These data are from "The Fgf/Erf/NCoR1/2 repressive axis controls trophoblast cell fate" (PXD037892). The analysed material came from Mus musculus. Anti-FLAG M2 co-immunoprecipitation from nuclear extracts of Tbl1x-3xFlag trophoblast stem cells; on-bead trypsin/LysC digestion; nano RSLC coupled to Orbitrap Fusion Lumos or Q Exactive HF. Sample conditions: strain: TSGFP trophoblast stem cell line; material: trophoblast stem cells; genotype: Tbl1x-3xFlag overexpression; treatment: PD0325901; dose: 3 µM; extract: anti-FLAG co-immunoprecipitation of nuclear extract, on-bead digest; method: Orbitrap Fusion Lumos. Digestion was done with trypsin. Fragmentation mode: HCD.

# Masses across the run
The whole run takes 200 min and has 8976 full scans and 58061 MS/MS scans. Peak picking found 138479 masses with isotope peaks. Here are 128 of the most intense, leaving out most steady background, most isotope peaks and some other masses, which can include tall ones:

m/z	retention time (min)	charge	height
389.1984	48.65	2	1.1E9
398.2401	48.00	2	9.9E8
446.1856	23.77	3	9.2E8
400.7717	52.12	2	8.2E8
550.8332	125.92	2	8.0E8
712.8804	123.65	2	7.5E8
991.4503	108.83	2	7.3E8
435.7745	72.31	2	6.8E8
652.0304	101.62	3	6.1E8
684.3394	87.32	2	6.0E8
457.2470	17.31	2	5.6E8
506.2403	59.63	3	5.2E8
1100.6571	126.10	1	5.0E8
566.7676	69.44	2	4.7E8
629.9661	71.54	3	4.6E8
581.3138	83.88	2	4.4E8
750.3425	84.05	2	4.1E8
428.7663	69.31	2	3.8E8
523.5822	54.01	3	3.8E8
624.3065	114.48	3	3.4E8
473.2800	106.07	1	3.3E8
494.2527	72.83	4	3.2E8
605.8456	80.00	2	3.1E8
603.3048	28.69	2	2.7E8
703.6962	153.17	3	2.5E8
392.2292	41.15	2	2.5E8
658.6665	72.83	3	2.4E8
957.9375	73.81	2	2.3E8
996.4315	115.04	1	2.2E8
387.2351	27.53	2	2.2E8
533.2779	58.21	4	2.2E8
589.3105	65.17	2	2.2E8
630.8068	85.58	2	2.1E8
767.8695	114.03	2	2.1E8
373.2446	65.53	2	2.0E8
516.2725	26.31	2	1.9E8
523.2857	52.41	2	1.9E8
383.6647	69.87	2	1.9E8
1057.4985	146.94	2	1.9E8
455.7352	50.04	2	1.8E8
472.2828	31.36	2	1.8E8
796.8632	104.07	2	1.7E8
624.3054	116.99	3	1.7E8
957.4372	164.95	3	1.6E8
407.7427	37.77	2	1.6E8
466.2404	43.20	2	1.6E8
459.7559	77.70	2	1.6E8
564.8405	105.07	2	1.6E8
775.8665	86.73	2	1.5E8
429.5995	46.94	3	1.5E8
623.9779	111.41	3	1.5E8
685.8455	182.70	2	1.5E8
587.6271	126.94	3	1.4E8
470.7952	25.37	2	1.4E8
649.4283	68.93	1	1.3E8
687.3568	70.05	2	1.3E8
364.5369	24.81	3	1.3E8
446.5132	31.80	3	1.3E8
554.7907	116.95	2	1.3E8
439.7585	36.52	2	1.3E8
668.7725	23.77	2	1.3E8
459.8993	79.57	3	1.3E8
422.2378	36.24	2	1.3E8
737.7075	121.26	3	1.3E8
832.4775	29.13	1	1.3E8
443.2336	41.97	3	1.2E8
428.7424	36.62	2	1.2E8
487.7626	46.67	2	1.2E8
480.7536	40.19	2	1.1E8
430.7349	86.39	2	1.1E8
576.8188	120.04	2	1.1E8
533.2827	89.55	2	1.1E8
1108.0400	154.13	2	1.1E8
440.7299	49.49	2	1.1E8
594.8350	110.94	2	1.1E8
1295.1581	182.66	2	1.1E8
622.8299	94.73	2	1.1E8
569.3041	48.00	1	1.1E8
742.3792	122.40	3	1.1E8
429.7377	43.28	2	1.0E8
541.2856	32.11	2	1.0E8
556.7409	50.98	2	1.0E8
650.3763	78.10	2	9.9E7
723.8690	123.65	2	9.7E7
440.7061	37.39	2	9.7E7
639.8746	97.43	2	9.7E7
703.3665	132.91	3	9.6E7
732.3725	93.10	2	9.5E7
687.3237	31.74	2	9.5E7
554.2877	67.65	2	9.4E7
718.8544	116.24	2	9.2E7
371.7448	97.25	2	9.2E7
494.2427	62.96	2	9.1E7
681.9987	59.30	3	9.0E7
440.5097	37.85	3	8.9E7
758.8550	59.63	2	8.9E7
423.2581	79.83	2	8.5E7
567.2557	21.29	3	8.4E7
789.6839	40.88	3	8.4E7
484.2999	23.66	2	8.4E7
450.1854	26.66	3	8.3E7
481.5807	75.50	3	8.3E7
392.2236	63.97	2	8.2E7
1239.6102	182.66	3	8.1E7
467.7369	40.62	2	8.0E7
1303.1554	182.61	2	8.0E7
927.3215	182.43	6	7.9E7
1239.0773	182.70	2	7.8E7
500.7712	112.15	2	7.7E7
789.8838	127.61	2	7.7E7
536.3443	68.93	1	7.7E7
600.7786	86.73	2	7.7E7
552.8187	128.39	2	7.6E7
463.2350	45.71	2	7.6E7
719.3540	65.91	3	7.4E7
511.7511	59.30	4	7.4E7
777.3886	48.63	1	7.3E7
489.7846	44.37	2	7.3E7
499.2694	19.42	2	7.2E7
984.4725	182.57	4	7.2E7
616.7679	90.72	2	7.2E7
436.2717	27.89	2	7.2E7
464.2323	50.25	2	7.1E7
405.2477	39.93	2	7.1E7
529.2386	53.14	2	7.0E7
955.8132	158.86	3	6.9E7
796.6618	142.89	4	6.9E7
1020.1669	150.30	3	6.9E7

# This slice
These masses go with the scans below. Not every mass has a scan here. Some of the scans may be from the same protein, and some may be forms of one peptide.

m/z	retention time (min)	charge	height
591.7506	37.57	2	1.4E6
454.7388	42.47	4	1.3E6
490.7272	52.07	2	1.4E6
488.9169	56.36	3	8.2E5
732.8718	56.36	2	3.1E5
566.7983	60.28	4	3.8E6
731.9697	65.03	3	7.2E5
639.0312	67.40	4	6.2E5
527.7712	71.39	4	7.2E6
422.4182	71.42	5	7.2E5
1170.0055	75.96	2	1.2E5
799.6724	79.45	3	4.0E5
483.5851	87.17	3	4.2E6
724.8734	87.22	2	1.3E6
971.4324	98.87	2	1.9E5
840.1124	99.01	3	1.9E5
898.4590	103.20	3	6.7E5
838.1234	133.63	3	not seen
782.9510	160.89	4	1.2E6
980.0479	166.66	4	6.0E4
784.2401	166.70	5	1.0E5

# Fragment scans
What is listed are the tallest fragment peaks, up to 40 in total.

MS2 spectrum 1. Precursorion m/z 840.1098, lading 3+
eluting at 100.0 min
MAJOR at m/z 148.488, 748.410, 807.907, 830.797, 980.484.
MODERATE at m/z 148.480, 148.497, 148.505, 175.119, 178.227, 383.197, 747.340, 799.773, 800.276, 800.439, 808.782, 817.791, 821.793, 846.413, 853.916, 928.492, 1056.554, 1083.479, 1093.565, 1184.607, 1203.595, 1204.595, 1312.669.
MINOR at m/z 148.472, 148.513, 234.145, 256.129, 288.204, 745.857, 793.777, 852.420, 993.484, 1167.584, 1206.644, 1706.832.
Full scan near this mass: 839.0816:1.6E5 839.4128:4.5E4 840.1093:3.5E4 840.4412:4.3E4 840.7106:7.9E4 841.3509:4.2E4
Top hit: HIEVSQASQLLQQQQQQQQLR, confident, 99%
Peak labels: {"175.119": "y1", "288.204": "y2", "800.439": "y6", "928.492": "y7", "1056.554": "y8", "1184.607": "y9", "1312.669": "y10", "383.197": "b7²⁺", "852.420": "b8", "980.484": "b9", "1093.565": "b10", "1206.644": "b11", "1167.584": "y9-NH3"}

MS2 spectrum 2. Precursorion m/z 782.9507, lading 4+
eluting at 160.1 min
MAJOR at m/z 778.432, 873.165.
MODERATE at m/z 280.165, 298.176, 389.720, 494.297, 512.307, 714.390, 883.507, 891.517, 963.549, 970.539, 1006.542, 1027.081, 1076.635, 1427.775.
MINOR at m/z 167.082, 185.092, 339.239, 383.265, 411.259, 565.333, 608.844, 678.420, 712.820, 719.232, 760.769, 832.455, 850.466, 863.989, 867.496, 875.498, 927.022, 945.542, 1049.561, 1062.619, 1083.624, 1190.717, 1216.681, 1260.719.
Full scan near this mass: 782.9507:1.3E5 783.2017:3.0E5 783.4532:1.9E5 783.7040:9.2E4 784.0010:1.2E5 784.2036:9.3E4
Top hit: PSLLTPPGSILISSPIKPNPLDLPQLQHR, confident, 99%
Peak labels: {"778.432": "y6", "389.720": "y6²⁺", "891.517": "y7", "1006.542": "y8", "1216.681": "y10", "608.844": "y10²⁺", "1427.775": "y12", "714.390": "y12²⁺", "883.507": "y15²⁺", "927.022": "y16²⁺", "970.539": "y17²⁺", "1027.081": "y18²⁺", "1083.624": "y19²⁺", "1260.719": "y23²⁺", "873.165": "y24³⁺", "185.092": "b2", "298.176": "b3", "411.259": "b4", "512.307": "b5", "850.466": "b9", "963.549": "b10", "1076.635": "b11", "167.082": "b2-H2O", "280.165": "b3-H2O", "494.297": "b5-H2O", "832.455": "b9-H2O", "945.542": "b10-H2O", "383.265": "a4", "339.239": "int PIK", "565.333": "int PPGSIL"}

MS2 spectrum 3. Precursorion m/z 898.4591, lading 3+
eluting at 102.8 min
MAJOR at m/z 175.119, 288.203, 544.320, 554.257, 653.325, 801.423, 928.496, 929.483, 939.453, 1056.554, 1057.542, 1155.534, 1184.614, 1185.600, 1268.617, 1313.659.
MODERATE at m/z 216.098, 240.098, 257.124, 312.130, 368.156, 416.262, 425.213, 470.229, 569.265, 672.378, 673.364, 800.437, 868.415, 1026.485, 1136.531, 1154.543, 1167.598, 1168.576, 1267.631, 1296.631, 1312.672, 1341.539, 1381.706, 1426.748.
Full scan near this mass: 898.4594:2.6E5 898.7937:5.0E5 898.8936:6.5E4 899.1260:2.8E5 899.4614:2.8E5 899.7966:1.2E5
Top hit: SSHIEVSQASQLLQQQ[+0.9840]QQQQQLR, doubtful, 30%; alternatively SSHIEVSQASQLLQQQQ[+0.9840]QQQQLR, doubtful, 20%; alternatively SSHIEVSQASQLLQQ[+0.9840]QQQQQQLR, doubtful, 15%; alternatively SSHIEVSQASQLLQQQQQ[+0.9840]QQQLR, doubtful, 15%
Positional isomers that this scan does not fully resolve.
Peak labels for the leading candidate: {"175.119": "y1", "288.203": "y2", "416.262": "y3", "544.320": "y4", "672.378": "y5", "800.437": "y6", "928.496": "y7", "1057.542": "y8", "1185.600": "y9", "1313.659": "y10", "1426.748": "y11", "312.130": "b3", "425.213": "b4", "554.257": "b5", "653.325": "b6", "868.415": "b8", "939.453": "b9", "470.229": "b9²⁺", "1026.485": "b10", "1154.543": "b11", "1267.631": "b12", "1168.576": "y9-NH3", "1296.631": "y10-NH3", "1136.531": "b11-H2O", "569.265": "b11-NH3²⁺", "216.098": "int SQ", "257.124": "int QQ"}

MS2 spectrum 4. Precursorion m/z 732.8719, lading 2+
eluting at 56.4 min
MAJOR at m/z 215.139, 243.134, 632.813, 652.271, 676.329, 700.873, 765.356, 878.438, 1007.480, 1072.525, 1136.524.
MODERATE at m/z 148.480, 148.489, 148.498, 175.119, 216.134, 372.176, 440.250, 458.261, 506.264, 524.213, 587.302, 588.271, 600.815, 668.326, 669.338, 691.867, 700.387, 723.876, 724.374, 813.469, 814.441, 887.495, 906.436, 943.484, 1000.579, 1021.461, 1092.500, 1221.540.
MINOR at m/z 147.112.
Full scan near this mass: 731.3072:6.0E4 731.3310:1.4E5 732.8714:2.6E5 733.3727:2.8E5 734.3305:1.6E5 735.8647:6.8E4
Top hit: LSKEELIQSM[+15.9949]DR, confident, 99%
Peak labels: {"175.119": "y1", "524.213": "y4", "652.271": "y5", "765.356": "y6", "878.438": "y7", "1007.480": "y8", "1136.524": "y9", "632.813": "y10²⁺", "676.329": "y11²⁺", "458.261": "b4", "587.302": "b5", "700.387": "b6", "813.469": "b7", "588.271": "y5-CH4SO", "814.441": "y7-CH4SO", "943.484": "y8-CH4SO", "1072.525": "y9-CH4SO", "600.815": "y10-CH4SO²⁺", "440.250": "b4-H2O", "700.873": "precursor-CH4SO²⁺", "215.139": "int EL-CO", "216.134": "int SK", "243.134": "int EL", "372.176": "int EEL"}

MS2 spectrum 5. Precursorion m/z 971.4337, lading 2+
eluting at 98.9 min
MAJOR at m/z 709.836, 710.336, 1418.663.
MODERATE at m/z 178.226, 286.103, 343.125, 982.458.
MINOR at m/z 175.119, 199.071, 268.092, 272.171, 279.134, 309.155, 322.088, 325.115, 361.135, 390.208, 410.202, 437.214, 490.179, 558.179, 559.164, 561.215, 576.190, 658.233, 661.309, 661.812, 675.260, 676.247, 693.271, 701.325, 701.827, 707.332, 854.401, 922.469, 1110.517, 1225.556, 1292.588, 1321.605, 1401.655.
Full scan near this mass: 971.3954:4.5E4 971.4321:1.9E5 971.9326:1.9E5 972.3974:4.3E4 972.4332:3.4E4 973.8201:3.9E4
Top hit: [+42.0106]-SSSGYPPNQGAFSTEQSR, confident, 99%
Peak labels: {"175.119": "y1", "390.208": "y3", "707.332": "y6", "854.401": "y7", "982.458": "y9", "1110.517": "y10", "1321.605": "y12", "661.309": "y12²⁺", "1418.663": "y13", "709.836": "y13²⁺", "361.135": "b4", "701.325": "y13-NH3²⁺", "199.071": "b2-H2O", "286.103": "b3-H2O", "343.125": "b4-H2O", "309.155": "int PPN", "437.214": "int PPNQ", "661.812": "y12²⁺ M+1", "701.827": "y13-NH3²⁺ M+1", "710.336": "y13²⁺ M+1"}

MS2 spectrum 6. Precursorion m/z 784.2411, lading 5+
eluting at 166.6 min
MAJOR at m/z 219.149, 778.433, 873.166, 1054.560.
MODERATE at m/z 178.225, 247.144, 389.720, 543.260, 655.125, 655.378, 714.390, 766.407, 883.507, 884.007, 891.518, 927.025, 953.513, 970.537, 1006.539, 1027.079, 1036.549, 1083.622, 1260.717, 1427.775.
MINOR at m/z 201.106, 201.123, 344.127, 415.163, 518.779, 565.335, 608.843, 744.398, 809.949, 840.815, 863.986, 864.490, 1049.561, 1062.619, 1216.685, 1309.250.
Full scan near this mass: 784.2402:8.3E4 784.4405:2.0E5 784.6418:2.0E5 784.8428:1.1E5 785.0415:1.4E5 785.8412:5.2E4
Against scan 2, this peptide measures about 788.40 Da heavier. Shared peaks include that scan's y12²⁺, y15²⁺, y16²⁺, y17²⁺, y18²⁺, y19²⁺, y23²⁺ and y24³⁺.
Top hit: VFPMDAKPSLLTPPGSILISSPIKPNPLDLPQLQHR, fairly confident, 90%
Peak labels: {"778.433": "y6", "389.720": "y6²⁺", "891.518": "y7", "1006.539": "y8", "1216.685": "y10", "608.843": "y10²⁺", "1427.775": "y12", "714.390": "y12²⁺", "883.507": "y15²⁺", "927.025": "y16²⁺", "970.537": "y17²⁺", "1027.079": "y18²⁺", "1083.622": "y19²⁺", "1260.717": "y23²⁺", "840.815": "y23³⁺", "1309.250": "y24²⁺", "873.166": "y24³⁺", "247.144": "b2", "219.149": "a2", "201.123": "int SL", "344.127": "int PMD", "415.163": "int PMDA", "543.260": "int PMDAK", "565.335": "int PPGSIL", "884.007": "y15²⁺ M+1"}

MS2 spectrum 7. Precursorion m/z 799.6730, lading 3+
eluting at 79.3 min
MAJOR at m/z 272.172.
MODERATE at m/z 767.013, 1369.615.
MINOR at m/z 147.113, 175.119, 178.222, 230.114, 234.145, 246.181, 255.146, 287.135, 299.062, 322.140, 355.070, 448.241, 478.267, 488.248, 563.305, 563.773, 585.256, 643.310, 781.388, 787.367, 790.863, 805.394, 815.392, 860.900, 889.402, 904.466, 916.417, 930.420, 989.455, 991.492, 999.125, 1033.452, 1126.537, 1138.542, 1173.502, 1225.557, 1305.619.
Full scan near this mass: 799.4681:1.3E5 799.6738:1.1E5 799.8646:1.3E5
Top hit: TGYEQFHSGPS[+79.9663]PVDHDSLESK, leaning, 70%; alternatively TGYEQFHS[+79.9663]GPSPVDHDSLESK, doubtful, 15%
Positional isomers that this scan does not fully resolve.
Peak labels for the leading candidate: {"147.113": "y1", "234.145": "y2", "563.305": "y5", "815.392": "y7", "930.420": "y8", "1126.537": "y10", "563.773": "y10²⁺", "322.140": "b3", "787.367": "y15-H3PO4²⁺", "860.900": "y16-H3PO4²⁺", "989.455": "y18-H3PO4²⁺", "1173.502": "b11-H3PO4", "1369.615": "b13-H3PO4", "1033.452": "b19-H3PO4²⁺", "767.013": "precursor-H3PO4³⁺"}

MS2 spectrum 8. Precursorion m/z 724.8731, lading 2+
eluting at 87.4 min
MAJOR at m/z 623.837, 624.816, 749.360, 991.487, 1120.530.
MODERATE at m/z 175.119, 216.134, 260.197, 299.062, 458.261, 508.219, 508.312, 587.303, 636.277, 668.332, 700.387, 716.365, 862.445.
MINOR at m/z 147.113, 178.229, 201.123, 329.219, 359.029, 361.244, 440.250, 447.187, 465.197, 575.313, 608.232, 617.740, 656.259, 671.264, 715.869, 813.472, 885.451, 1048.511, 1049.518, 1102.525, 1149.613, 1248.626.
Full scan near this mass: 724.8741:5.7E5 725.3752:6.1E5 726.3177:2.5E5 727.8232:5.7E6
Relative to scan 4, the neutral mass is about 16.00 Da lighter. Shared peaks include scan 4's b4, b5, b6, b7 and y1. Shifted by that mass: scan 4's y4 to 508.219, y5 to 636.277, y6 to 749.360, y7 to 862.445, y8 to 991.487.
Top hit: LSKEELIQSMDR, confident, 99%
Peak labels: {"175.119": "y1", "508.219": "y4", "636.277": "y5", "749.360": "y6", "862.445": "y7", "991.487": "y8", "1120.530": "y9", "1248.626": "y10", "624.816": "y10²⁺", "668.332": "y11²⁺", "201.123": "b2", "329.219": "b3", "458.261": "b4", "587.303": "b5", "700.387": "b6", "813.472": "b7", "1102.525": "y9-H2O", "440.250": "b4-H2O", "715.869": "precursor-H2O²⁺", "716.365": "precursor-NH3²⁺", "216.134": "int SK"}

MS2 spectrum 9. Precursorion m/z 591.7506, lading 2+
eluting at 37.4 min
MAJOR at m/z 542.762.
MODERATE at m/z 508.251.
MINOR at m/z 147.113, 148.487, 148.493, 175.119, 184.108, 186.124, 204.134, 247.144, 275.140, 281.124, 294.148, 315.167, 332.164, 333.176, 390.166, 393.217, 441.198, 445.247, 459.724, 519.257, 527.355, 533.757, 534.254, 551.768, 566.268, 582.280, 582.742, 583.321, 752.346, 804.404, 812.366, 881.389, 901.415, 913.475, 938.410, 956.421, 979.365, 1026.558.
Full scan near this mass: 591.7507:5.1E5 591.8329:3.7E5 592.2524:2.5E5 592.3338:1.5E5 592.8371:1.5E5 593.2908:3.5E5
Top hit: S[+79.9663]PNREWEGK, confident, 99%
Peak labels: {"147.113": "y1", "204.134": "y2", "333.176": "y3", "519.257": "y4", "804.404": "y6", "459.724": "y7²⁺", "508.251": "y8²⁺", "979.365": "b7", "186.124": "y2-H2O", "315.167": "y3-H2O", "901.415": "y7-NH3", "281.124": "b3-H3PO4", "566.268": "b5-H3PO4", "752.346": "b6-H3PO4", "881.389": "b7-H3PO4", "441.198": "b7-H3PO4²⁺", "938.410": "b8-H3PO4", "542.762": "precursor-H3PO4²⁺", "582.742": "precursor-H2O²⁺", "812.366": "int PNREWE"}

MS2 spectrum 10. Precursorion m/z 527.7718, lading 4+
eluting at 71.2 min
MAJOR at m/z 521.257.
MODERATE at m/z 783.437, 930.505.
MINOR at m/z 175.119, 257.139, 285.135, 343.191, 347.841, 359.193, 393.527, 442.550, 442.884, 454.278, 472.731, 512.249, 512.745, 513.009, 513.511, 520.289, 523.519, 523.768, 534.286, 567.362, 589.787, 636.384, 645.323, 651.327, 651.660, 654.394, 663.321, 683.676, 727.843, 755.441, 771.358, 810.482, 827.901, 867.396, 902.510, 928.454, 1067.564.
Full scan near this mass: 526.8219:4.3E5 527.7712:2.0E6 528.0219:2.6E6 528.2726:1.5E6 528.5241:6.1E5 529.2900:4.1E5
Top hit: RPSLLSEFHPGSDRPQER, confident, 99%
Peak labels: {"175.119": "y1", "343.191": "y5²⁺", "472.731": "y8²⁺", "521.257": "y9²⁺", "347.841": "y9³⁺", "589.787": "y10²⁺", "393.527": "y10³⁺", "663.321": "y11²⁺", "442.550": "y11³⁺", "727.843": "y12²⁺", "771.358": "y13²⁺", "827.901": "y14²⁺", "651.327": "y17³⁺", "454.278": "b4", "567.362": "b5", "654.394": "b6", "783.437": "b7", "930.505": "b8", "1067.564": "b9", "534.286": "b9²⁺", "645.323": "b17³⁺", "512.249": "y4-NH3", "512.745": "y9-NH3²⁺", "636.384": "b6-H2O", "755.441": "a7", "902.510": "a8", "523.519": "precursor-NH3⁴⁺", "257.139": "int FH-CO", "285.135": "int FH", "442.884": "y11³⁺ M+1", "523.768": "precursor-NH3⁴⁺ M+1", "651.660": "y17³⁺ M+1"}

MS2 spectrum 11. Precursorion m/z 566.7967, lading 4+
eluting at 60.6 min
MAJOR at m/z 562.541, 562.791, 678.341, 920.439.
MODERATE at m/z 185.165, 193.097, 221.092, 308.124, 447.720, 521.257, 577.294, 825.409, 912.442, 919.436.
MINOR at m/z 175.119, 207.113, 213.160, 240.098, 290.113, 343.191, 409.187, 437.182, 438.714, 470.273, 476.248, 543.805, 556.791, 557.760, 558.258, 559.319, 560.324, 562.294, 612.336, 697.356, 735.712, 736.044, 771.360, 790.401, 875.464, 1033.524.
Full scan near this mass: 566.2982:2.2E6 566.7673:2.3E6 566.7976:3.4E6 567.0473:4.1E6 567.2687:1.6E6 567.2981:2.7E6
Against scan 10, the neutral mass is about 156.10 Da heavier. The peaks in common include scan 10's y1, y5²⁺, y9²⁺ and y13²⁺. Moved by the same mass, divided by the ion's charge: scan 10's b9²⁺ to 612.336 (b10²⁺ here), b17³⁺ to 697.356 (b18³⁺ here).
Top hit: RRPSLLSEFHPGSDRPQER, fairly confident, 90%
Peak labels: {"175.119": "y1", "343.191": "y5²⁺", "521.257": "y9²⁺", "771.360": "y13²⁺", "470.273": "b8²⁺", "543.805": "b9²⁺", "612.336": "b10²⁺", "790.401": "b14²⁺", "697.356": "b18³⁺", "919.436": "y16-NH3²⁺", "562.294": "precursor-H2O⁴⁺", "562.541": "precursor-NH3⁴⁺", "562.791": "precursor-NH3⁴⁺ M+1"}

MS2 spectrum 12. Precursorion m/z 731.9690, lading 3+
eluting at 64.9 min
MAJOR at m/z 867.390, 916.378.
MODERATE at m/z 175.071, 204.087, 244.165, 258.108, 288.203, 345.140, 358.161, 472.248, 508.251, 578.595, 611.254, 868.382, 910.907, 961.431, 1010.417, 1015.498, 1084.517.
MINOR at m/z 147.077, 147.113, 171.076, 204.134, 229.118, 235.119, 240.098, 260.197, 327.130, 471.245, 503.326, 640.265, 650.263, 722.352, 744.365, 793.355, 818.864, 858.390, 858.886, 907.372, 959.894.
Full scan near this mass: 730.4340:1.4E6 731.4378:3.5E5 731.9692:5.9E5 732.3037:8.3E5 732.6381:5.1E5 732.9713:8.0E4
Against scan 9, this peptide measures about 1011.40 Da heavier. The peaks in common include scan 9's y1, y2 and y8²⁺.
Top hit: SSTSPC[+45.9877]STSKS[+79.9663]PNREWEGK, fairly confident, 90%
Peak labels: {"147.113": "y1", "204.134": "y2", "1015.498": "y8", "508.251": "y8²⁺", "793.355": "y13²⁺", "916.378": "y15²⁺", "959.894": "y16²⁺", "640.265": "y16³⁺", "1010.417": "y17²⁺", "175.071": "b2", "1084.517": "y9-H3PO4", "744.365": "y13-H3PO4²⁺", "818.864": "y14-H3PO4²⁺", "867.390": "y15-H3PO4²⁺", "907.372": "y15-H2O²⁺", "910.907": "y16-H3PO4²⁺", "961.431": "y17-H3PO4²⁺", "258.108": "b3-H2O", "345.140": "b4-H2O", "147.077": "a2", "650.263": "int PC[+45.9877]STSK"}

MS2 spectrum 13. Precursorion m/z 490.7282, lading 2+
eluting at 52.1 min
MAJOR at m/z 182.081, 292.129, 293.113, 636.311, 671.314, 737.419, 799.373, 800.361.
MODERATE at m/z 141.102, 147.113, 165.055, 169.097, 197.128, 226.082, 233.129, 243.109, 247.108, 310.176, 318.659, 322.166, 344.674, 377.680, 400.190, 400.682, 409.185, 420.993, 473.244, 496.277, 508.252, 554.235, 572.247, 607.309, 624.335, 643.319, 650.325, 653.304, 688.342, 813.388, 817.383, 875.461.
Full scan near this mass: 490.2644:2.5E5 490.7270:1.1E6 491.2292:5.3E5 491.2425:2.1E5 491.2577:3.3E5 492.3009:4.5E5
Top hit: YPSHSVQY, confident, 99%
Peak labels: {"182.081": "y1", "817.383": "y7", "243.109": "b4²⁺", "572.247": "b5", "671.314": "b6", "799.373": "b7", "400.190": "b7²⁺", "292.129": "y2-H2O", "293.113": "y2-NH3", "800.361": "y7-NH3", "400.682": "y7-NH3²⁺", "554.235": "b5-H2O", "653.304": "b6-H2O", "233.129": "a2", "643.319": "a6", "409.185": "int PSHS", "508.252": "int PSHSV", "636.311": "int PSHSVQ"}

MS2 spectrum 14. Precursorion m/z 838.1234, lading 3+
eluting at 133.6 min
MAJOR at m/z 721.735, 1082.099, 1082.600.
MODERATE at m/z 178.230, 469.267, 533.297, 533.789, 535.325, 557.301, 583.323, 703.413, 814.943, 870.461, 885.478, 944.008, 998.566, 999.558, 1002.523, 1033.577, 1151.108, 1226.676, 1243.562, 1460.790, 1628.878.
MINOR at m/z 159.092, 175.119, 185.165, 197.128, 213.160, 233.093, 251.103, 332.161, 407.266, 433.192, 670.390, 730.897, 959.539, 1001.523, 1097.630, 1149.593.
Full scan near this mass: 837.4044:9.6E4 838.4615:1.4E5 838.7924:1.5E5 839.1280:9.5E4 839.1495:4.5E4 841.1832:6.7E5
Top hit: YSVPPVLQPAPHQ[+0.9840]VITNLPEGVR, confident, 99%
Peak labels: {"175.119": "y1", "557.301": "y5", "670.390": "y6", "885.478": "y8", "998.566": "y9", "1097.630": "y10", "1226.676": "y11", "1460.790": "y13", "730.897": "y13²⁺", "1628.878": "y15", "814.943": "y15²⁺", "1033.577": "y19²⁺", "1082.099": "y20²⁺", "721.735": "y20³⁺", "251.103": "b2", "870.461": "y16-NH3²⁺", "233.093": "b2-H2O", "332.161": "b3-H2O", "407.266": "int PPVL", "535.325": "int PPVLQ", "1082.600": "y20²⁺ M+1"}

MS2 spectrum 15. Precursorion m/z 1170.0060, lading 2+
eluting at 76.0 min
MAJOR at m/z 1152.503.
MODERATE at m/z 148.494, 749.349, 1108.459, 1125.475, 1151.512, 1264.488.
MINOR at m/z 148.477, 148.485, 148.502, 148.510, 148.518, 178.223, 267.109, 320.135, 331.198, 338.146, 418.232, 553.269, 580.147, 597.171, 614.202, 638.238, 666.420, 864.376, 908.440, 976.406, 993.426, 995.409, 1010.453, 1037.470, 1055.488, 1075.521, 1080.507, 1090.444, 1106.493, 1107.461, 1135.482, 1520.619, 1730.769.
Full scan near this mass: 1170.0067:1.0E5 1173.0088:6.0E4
Top hit: HEAPSSPLAGQPC[+45.9877]GDDQNASPSK, fairly confident, 90%
Peak labels: {"331.198": "y3", "418.232": "y4", "1264.488": "y12", "1520.619": "y15", "1730.769": "y17", "267.109": "b2", "338.146": "b3", "1075.521": "b11", "320.135": "b3-H2O"}

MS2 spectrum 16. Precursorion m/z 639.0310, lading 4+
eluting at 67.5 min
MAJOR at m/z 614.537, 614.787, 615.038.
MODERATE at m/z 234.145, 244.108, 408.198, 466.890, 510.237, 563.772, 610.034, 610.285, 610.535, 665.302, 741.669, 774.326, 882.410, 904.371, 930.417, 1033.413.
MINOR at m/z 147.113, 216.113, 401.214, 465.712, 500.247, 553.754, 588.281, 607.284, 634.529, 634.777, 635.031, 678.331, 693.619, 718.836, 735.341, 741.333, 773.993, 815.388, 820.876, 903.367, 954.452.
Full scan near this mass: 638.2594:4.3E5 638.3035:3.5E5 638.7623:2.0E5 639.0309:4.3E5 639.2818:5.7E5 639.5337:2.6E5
Top hit: RTGYEQFHSGPS[+79.9663]PVDHDSLESK, fairly confident, 95%
Peak labels: {"147.113": "y1", "234.145": "y2", "678.331": "y6", "815.388": "y7", "408.198": "y7²⁺", "930.417": "y8", "465.712": "y8²⁺", "563.772": "y10²⁺", "607.284": "b5", "735.341": "b6", "882.410": "b7", "510.237": "b8²⁺", "553.754": "b9²⁺", "773.993": "b20³⁺", "718.836": "y14-H3PO4²⁺", "665.302": "b12-H3PO4²⁺", "820.876": "b15-H3PO4²⁺", "614.537": "precursor-H3PO4⁴⁺", "634.529": "precursor-H2O⁴⁺", "634.777": "precursor-NH3⁴⁺", "614.787": "precursor-H3PO4⁴⁺ M+1", "615.038": "precursor-H3PO4⁴⁺ M+2", "635.031": "precursor-NH3⁴⁺ M+1", "774.326": "b20³⁺ M+1"}

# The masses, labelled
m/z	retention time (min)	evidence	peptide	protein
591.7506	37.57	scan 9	S[+79.9663]PNREWEGK	a variant or close relative of Ncor1
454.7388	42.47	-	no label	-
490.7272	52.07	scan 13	YPSHSVQY	Ncor1
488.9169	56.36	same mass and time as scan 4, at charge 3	LSKEELIQSM[+15.9949]DR	Ncor1
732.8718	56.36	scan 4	LSKEELIQSM[+15.9949]DR	Ncor1
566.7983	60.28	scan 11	RRPSLLSEFHPGSDRPQER	Ncor1
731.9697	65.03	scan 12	SSTSPC[+45.9877]STSKS[+79.9663]PNREWEGK	a variant or close relative of Ncor1
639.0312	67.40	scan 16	RTGYEQFHSGPS[+79.9663]PVDHDSLESK	a variant or close relative of Ncor1
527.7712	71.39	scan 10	RPSLLSEFHPGSDRPQER	Ncor1
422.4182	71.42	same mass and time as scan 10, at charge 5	RPSLLSEFHPGSDRPQER	Ncor1
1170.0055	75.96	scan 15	HEAPSSPLAGQPC[+45.9877]GDDQNASPSK	a variant or close relative of Ncor1
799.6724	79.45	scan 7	TGYEQFHSGPS[+79.9663]PVDHDSLESK (site uncertain)	a variant or close relative of Ncor1
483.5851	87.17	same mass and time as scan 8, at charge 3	LSKEELIQSMDR	Ncor1
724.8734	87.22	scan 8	LSKEELIQSMDR	Ncor1
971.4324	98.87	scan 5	[+42.0106]-SSSGYPPNQGAFSTEQSR	Ncor1
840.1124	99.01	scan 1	HIEVSQASQLLQQQQQQQQLR	a variant or close relative of Ncor1
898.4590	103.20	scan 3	SSHIEVSQASQLLQQQ[+0.9840]QQQQQLR (site uncertain)	a variant or close relative of Ncor1
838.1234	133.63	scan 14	YSVPPVLQPAPHQ[+0.9840]VITNLPEGVR	a variant or close relative of Ncor1
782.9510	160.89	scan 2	PSLLTPPGSILISSPIKPNPLDLPQLQHR	a variant or close relative of Ncor1
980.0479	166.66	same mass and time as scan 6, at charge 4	VFPMDAKPSLLTPPGSILISSPIKPNPLDLPQLQHR	a variant or close relative of Ncor1
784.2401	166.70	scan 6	VFPMDAKPSLLTPPGSILISSPIKPNPLDLPQLQHR	a variant or close relative of Ncor1

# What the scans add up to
- Scans 1, 2, 3, 4, 5, 6, 7, 8, 9, 10, 11, 12, 13, 14, 15 and 16: 15 peptides of Nuclear receptor corepressor 1 (Ncor1, Q60974) or of its close relatives.